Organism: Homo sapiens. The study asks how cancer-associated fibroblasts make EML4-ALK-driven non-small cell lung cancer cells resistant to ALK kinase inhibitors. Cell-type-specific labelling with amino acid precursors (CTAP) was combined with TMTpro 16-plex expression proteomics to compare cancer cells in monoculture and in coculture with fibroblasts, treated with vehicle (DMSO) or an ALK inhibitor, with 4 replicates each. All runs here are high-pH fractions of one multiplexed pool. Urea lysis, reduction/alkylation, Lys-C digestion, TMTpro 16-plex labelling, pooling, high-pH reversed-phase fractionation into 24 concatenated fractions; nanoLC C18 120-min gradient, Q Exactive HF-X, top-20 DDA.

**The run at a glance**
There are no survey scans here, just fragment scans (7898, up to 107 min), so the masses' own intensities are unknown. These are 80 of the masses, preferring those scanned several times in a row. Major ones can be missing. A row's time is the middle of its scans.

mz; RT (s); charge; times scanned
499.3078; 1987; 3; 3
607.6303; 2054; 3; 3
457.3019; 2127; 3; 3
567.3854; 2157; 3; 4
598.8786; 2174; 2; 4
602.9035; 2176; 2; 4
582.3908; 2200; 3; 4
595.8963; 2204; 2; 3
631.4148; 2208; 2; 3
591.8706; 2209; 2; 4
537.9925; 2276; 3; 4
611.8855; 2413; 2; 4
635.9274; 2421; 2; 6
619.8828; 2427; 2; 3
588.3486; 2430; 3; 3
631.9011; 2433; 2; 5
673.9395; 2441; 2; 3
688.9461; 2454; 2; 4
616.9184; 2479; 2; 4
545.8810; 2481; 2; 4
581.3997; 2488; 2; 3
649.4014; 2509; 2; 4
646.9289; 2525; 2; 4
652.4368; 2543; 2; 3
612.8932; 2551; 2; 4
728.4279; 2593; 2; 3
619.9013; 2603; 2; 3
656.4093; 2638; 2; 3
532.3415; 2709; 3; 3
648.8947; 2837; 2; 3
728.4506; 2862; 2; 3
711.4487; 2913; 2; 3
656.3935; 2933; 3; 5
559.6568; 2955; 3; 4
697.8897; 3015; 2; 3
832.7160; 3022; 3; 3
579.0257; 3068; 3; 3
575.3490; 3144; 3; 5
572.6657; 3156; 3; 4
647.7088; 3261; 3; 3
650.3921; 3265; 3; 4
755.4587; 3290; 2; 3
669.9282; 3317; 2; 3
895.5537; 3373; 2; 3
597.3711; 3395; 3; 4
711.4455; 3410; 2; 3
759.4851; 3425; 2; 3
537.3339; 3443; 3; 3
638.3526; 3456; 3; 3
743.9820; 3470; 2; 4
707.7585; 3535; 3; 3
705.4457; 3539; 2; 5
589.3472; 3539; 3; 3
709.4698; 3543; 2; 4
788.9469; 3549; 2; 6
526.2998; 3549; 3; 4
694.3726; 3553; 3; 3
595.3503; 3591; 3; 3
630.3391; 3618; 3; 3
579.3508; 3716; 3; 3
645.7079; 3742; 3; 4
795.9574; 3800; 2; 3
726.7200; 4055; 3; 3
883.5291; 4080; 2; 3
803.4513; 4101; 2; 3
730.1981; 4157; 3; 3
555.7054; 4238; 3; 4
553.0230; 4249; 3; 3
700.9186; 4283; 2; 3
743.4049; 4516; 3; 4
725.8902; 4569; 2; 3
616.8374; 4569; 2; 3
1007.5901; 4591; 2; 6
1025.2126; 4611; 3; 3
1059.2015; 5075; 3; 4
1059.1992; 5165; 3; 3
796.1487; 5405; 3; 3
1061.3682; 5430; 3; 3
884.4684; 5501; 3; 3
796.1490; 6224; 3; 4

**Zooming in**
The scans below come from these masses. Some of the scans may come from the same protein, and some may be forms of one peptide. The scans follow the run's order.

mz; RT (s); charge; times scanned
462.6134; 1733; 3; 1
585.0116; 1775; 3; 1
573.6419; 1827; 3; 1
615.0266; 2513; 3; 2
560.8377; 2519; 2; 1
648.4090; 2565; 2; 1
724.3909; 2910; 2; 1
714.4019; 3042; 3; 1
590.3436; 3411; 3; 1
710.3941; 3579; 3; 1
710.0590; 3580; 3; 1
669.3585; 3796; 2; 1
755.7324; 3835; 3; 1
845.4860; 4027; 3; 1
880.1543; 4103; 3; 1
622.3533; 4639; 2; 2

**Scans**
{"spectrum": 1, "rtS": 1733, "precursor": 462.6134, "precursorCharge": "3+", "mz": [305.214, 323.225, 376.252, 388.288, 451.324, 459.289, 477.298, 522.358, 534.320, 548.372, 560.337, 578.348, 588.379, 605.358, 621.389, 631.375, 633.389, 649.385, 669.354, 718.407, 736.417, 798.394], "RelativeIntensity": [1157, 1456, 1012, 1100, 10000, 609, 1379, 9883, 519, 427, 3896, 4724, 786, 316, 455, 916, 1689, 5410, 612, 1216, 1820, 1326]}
Explained peaks: y1 = 451.32 | y2 = 522.36 | b1 = 376.25 | b2 = 477.30 | b3 = 578.35 | b4 = 649.39 | b5 = 736.42 | y3-NH3 = 633.39 | b2-H2O = 459.29 | b3-H2O = 560.34 | b4-H2O = 631.38 | b5-H2O = 718.41 | a4 = 621.39 | cleaved tag = 305.21
Candidate: (tmtpro)-ATTASQAK(tmtpro)
Confidence: 0.99
From: Serpin H1 (SERPINH1, P50454)

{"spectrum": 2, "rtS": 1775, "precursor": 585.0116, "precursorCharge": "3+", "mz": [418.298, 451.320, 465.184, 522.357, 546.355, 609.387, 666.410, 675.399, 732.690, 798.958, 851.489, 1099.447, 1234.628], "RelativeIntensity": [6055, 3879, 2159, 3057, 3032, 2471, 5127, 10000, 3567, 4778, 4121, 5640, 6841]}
Explained peaks: y1 = 451.32 | y2 = 522.36 | y3 = 609.39 | y4 = 666.41 | y6 = 851.49 | b1 = 418.30 | b2 = 546.36 | b3 = 675.40
Candidate: (tmtpro)-IQEARGQGSAK(tmtpro)
Confidence: 0.99
From: Surfeit locus protein 6 (SURF6, O75683)

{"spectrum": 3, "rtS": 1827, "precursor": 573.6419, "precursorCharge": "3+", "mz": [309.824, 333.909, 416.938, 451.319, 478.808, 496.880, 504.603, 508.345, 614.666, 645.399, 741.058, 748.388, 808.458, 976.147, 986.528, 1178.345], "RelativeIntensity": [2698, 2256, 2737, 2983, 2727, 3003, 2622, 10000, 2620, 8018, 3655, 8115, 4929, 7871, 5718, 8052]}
Explained peaks: y1 = 451.32 | y2 = 508.35 | y3 = 645.40 | y4 = 808.46 | b4 = 748.39
Candidate: (tmtpro)-SNNQYYHGK(tmtpro)
Confidence: 0.99
From: Terminal nucleotidyltransferase 4B (TENT4B, Q8NDF8)

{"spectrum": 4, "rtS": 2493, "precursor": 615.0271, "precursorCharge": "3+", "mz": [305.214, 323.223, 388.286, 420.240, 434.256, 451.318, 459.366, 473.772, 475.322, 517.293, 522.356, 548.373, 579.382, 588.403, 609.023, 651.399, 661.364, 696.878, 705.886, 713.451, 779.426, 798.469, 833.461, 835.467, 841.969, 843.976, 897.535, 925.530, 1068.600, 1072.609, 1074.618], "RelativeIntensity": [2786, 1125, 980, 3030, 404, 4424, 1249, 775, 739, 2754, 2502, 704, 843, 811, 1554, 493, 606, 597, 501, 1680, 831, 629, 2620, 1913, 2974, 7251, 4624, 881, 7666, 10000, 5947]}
Explained peaks: y1 = 451.32 | y2 = 522.36 | y3 = 651.40 | y4 = 798.47 | y5 = 897.54 | b1 = 420.24 | b5^2 = 473.77 | b8^2 = 661.36 | b9^2 = 696.88 | precursor-H2O^3 = 609.02 | cleaved tag = 305.21
Candidate: (tmtpro)-DRVRDVFEAK(tmtpro)
Confidence: 0.99
From: Inosine-5'-monophosphate dehydrogenase 2 (IMPDH2, P12268)

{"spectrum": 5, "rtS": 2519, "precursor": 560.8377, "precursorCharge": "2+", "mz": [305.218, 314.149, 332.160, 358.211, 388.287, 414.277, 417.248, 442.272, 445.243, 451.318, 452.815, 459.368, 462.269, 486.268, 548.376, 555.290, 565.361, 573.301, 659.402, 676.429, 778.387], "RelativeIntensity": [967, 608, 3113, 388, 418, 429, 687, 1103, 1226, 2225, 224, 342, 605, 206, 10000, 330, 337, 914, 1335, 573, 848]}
Explained peaks: y1 = 451.32 | y2 = 548.38 | y3 = 676.43 | b3 = 332.16 | b4 = 445.24 | b5 = 573.30 | y3-NH3 = 659.40 | b3-H2O = 314.15 | b5-H2O = 555.29 | a4 = 417.25 | PFL internal = 358.21 | PFLQ internal = 486.27
Candidate: SPFLQPK(tmtpro)
Confidence: 0.95
From: FYVE and coiled-coil domain-containing protein 1 (FYCO1, Q9BQS8)

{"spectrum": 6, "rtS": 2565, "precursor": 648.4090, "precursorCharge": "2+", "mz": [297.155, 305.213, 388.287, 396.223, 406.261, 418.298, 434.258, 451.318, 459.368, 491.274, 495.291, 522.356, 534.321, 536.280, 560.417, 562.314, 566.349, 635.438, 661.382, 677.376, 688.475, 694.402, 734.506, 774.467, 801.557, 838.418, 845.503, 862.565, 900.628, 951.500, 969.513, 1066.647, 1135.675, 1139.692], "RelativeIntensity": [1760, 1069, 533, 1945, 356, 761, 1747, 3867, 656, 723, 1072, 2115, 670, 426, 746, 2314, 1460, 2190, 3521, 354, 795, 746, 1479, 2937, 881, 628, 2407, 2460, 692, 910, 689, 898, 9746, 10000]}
Explained peaks: y1 = 451.32 | y2 = 522.36 | y3 = 635.44 | y4 = 734.51 | y6 = 862.57 | b1 = 434.26 | b2 = 491.27 | b3 = 562.31 | b4 = 661.38 | b5 = 774.47 | b6 = 845.50 | a1 = 406.26 | a3 = 534.32 | cleaved tag = 305.21
Candidate: (tmtpro)-EGAVLAK(tmtpro)
Confidence: 0.90
From: Sulfhydryl oxidase 1 (QSOX1, O00391)

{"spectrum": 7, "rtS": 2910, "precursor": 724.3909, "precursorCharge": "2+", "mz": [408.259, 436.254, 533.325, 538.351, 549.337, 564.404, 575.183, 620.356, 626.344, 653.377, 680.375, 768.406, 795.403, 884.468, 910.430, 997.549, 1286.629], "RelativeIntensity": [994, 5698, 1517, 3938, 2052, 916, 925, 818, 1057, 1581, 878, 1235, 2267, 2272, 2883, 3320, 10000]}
Explained peaks: y2 = 538.35 | y3 = 653.38 | y4 = 768.41 | b1 = 436.25 | b2 = 549.34 | b3 = 680.38 | b4 = 795.40 | b5 = 910.43 | a1 = 408.26
Candidate: (tmtpro)-MIMDDSK(tmtpro)
Confidence: 0.99
From: Neuropilin-1 (NRP1, O14786)

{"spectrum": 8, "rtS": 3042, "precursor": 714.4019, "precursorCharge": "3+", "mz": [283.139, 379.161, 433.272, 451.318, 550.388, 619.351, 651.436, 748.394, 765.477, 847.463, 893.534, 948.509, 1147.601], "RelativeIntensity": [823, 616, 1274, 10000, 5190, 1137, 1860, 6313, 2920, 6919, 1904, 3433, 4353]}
Explained peaks: y1 = 451.32 | y2 = 550.39 | y3 = 651.44 | y4 = 765.48 | y5 = 893.53 | b1 = 433.27 | b2 = 619.35 | b3 = 748.39 | b4 = 847.46 | b5 = 948.51 | b7 = 1147.60
Candidate: (tmtpro)-QWEVTQATQNTVK(tmtpro)
Confidence: 0.99
From: FYVE and coiled-coil domain-containing protein 1 (FYCO1, Q9BQS8)

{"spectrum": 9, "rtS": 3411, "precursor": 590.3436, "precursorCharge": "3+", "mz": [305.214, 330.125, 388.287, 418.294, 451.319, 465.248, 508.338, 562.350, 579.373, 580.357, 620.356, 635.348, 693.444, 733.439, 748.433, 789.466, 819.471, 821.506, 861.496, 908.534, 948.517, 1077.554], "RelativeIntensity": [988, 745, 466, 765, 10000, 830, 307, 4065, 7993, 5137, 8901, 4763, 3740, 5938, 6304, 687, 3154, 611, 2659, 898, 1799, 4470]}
Explained peaks: y1 = 451.32 | y2 = 580.36 | y3 = 693.44 | y4 = 821.51 | y5 = 908.53 | b1 = 418.29 | b3 = 620.36 | b4 = 733.44 | b5 = 861.50 | y2-H2O = 562.35 | cleaved tag = 305.21
Candidate: (tmtpro)-ISDIQSQLEK(tmtpro)
Confidence: 0.90
From: ATP-dependent RNA helicase DDX18 (DDX18, Q9NVP1)

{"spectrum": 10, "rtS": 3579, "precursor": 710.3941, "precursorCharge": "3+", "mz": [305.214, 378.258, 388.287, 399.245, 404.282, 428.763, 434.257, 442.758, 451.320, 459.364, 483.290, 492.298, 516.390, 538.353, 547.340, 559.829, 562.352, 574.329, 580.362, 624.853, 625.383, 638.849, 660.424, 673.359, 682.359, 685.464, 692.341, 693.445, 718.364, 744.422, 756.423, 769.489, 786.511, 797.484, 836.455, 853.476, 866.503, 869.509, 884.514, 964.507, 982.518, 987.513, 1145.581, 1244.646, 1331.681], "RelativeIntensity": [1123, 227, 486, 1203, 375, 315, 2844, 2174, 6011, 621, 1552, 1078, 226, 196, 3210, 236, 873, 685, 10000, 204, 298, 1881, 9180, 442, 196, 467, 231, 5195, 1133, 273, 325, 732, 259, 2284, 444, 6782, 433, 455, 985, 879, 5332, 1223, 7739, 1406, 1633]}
Explained peaks: y1 = 451.32 | y2 = 580.36 | y3 = 693.45 | y4 = 853.48 | y5 = 982.52 | y6 = 1145.58 | y7 = 1244.65 | y8 = 1331.68 | b1 = 434.26 | b2 = 547.34 | b3 = 660.42 | b4 = 797.48 | b4^2 = 399.25 | b5 = 884.51 | b5^2 = 442.76 | b6^2 = 492.30 | b9^2 = 718.36 | y2-H2O = 562.35 | y4-NH3 = 836.46 | y5-H2O = 964.51 | b5-H2O = 866.50 | b6-H2O^2 = 483.29 | a4 = 769.49 | cleaved tag = 305.21
Candidate: (tmtpro)-EILHSVYEC(cam)IEK(tmtpro) picked at isotope +1
Confidence: 0.99
From: Glycerol kinase 3 (GK3, Q14409) (or a close relative)

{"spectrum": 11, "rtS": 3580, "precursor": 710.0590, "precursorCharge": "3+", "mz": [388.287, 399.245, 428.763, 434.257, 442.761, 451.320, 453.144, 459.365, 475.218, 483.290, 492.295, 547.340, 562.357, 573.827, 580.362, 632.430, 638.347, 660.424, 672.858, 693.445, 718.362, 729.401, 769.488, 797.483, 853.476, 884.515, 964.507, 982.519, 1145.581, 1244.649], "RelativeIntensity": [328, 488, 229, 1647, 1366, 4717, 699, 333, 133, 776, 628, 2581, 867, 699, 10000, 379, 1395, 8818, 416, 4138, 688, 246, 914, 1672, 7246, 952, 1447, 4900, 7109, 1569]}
Explained peaks: y1 = 451.32 | y2 = 580.36 | y3 = 693.45 | y4 = 853.48 | y5 = 982.52 | y6 = 1145.58 | y7 = 1244.65 | b1 = 434.26 | b2 = 547.34 | b3 = 660.42 | b4 = 797.48 | b4^2 = 399.25 | b5 = 884.52 | b5^2 = 442.76 | b6^2 = 492.30 | b7^2 = 573.83 | b8^2 = 638.35 | b9^2 = 718.36 | y5-H2O = 964.51 | b6-H2O^2 = 483.29 | a3 = 632.43 | a4 = 769.49 | YEC(cam) internal = 453.14
Candidate: (tmtpro)-EILHSVYEC(cam)IEK(tmtpro)
Confidence: 0.99
From: Glycerol kinase 3 (GK3, Q14409) (or a close relative)

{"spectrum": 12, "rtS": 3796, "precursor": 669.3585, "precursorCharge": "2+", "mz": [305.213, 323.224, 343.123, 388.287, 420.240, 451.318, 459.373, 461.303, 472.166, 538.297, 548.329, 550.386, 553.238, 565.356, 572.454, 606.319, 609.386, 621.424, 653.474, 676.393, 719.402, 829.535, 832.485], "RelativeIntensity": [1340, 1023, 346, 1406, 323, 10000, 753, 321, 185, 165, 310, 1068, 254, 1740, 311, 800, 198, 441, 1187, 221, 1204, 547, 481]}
Explained peaks: nothing assigned
Candidate: not identified

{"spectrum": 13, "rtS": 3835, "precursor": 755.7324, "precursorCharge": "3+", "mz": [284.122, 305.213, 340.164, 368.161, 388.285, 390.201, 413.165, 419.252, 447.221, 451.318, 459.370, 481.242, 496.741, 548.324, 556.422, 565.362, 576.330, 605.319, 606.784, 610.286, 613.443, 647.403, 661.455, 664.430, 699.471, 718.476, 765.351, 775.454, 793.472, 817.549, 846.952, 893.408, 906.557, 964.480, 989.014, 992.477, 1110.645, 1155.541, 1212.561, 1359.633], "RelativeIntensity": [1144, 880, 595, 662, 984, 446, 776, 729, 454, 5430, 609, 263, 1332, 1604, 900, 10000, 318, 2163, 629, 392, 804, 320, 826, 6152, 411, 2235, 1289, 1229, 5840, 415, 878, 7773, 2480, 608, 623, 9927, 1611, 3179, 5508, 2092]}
Explained peaks: y1 = 451.32 | y2 = 565.36 | y3 = 664.43 | y4 = 793.47 | y5 = 906.56 | y7 = 1110.65 | b1 = 419.25 | b3 = 605.32 | b4 = 765.35 | b5 = 893.41 | b6 = 992.48 | b7 = 1155.54 | b8 = 1212.56 | b9 = 1359.63 | y3-NH3 = 647.40 | y4-H2O = 775.45 | a6 = 964.48 | YGF internal = 368.16 | FLE internal = 390.20 | GFLE internal = 447.22 | YGFL internal = 481.24 | cleaved tag = 305.21
Candidate: (tmtpro)-NEGC(cam)QVYGFLEVNK(tmtpro)
Confidence: 0.99
From: Endoplasmic reticulum-Golgi intermediate compartment protein 3 (ERGIC3, Q9Y282)

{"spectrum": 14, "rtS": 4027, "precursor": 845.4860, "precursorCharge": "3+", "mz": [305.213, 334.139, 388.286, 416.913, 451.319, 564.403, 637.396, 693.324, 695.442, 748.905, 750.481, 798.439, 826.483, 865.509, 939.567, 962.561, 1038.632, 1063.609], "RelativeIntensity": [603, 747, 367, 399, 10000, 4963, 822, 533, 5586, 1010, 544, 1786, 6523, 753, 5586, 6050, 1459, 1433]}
Explained peaks: y1 = 451.32 | y2 = 564.40 | y3 = 695.44 | y4 = 826.48 | y5 = 939.57 | y6 = 1038.63 | b8^2 = 748.91 | b9^2 = 798.44 | cleaved tag = 305.21
Candidate: (tmtpro)-GK(tmtpro)IEEDSEVLMMIK(tmtpro)
Confidence: 0.90
From: Protein CutA (CUTA, O60888)

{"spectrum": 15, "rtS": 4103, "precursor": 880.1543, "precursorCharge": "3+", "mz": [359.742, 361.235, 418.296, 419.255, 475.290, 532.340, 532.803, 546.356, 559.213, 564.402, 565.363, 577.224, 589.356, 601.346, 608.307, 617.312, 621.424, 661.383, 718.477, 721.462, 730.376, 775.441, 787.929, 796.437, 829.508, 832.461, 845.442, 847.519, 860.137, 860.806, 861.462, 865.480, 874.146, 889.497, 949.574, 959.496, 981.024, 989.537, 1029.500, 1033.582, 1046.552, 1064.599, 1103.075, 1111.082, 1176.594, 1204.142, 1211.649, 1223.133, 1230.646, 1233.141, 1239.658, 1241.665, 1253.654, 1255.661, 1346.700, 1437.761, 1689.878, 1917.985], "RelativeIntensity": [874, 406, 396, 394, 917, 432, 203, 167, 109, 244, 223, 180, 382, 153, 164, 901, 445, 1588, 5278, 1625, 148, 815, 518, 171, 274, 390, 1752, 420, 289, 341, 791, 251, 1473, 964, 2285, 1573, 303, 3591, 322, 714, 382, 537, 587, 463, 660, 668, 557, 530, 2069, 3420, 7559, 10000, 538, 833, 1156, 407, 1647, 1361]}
Explained peaks: y2 = 565.36 | y3 = 721.46 | y3^2 = 361.24 | y5 = 949.57 | y5^2 = 475.29 | y6 = 1064.60 | y6^2 = 532.80 | y9 = 1437.76 | y12^2 = 889.50 | y14^2 = 989.54 | y16^2 = 1111.08 | b1 = 418.30 | b2 = 546.36 | b3 = 661.38 | b5 = 861.46 | b8^2 = 601.35 | b11^2 = 787.93 | b12 = 1689.88 | b12^2 = 845.44 | b14 = 1917.99 | b14^2 = 959.50 | y14-NH3^2 = 981.02 | precursor-H2O^3 = 874.15
Candidate: (tmtpro)-LQDAEIARLMEDLDRNK(tmtpro)
Confidence: 0.99
From: Protein S100-A6 (S100A6, P06703)

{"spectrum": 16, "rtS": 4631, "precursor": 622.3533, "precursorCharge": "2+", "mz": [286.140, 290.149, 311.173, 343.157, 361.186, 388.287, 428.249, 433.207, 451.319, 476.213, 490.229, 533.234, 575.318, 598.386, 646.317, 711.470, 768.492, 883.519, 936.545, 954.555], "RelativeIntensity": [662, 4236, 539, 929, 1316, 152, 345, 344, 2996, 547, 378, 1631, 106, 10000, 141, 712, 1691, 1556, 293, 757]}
Explained peaks: y1 = 451.32 | y2 = 598.39 | y3 = 711.47 | y5 = 883.52 | b4 = 361.19 | b6 = 533.23 | b7 = 646.32 | GDI internal = 286.14 | FGDI internal = 433.21
Candidate: GVGFGDIFK(tmtpro)
Confidence: 0.90
Lower-ranked matches: GVGFDGIFK(tmtpro) [0.05]
Two adjacent residues could be the other way round.
From: SH3 domain-containing kinase-binding protein 1 (SH3KBP1, Q96B97)

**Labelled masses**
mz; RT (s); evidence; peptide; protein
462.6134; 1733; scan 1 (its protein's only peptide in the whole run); (tmtpro)-ATTASQAK(tmtpro); SERPINH1 (rests on one peptide)
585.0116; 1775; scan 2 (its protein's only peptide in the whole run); (tmtpro)-IQEARGQGSAK(tmtpro); SURF6 (rests on one peptide)
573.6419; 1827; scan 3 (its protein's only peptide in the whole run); (tmtpro)-SNNQYYHGK(tmtpro); TENT4B (rests on one peptide)
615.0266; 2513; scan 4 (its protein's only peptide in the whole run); (tmtpro)-DRVRDVFEAK(tmtpro); IMPDH2 (rests on one peptide)
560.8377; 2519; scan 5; SPFLQPK(tmtpro); FYCO1
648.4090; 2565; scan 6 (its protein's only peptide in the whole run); (tmtpro)-EGAVLAK(tmtpro); QSOX1 (rests on one peptide)
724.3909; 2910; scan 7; (tmtpro)-MIMDDSK(tmtpro); NRP1
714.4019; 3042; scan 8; (tmtpro)-QWEVTQATQNTVK(tmtpro); FYCO1
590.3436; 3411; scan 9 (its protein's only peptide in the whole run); (tmtpro)-ISDIQSQLEK(tmtpro); DDX18 (rests on one peptide)
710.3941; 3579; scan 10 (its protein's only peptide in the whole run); (tmtpro)-EILHSVYEC(cam)IEK(tmtpro) picked at isotope +1; GK3 (or a close relative) (rests on one peptide)
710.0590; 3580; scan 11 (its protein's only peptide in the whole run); (tmtpro)-EILHSVYEC(cam)IEK(tmtpro); GK3 (or a close relative) (rests on one peptide)
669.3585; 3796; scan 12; not assigned; -
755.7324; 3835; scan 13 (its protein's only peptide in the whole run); (tmtpro)-NEGC(cam)QVYGFLEVNK(tmtpro); ERGIC3 (rests on one peptide)
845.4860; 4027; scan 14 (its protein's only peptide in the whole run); (tmtpro)-GK(tmtpro)IEEDSEVLMMIK(tmtpro); CUTA (rests on one peptide)
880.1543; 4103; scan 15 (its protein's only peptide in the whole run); (tmtpro)-LQDAEIARLMEDLDRNK(tmtpro); S100A6 (rests on one peptide)
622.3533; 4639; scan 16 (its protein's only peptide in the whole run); GVGFGDIFK(tmtpro); SH3KBP1 (rests on one peptide)

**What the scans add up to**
- Scans 5 and 8: 2 peptides of FYVE and coiled-coil domain-containing protein 1 (FYCO1, Q9BQS8). These scans cover residues 139-145 and 301-313 of its 1478 residues.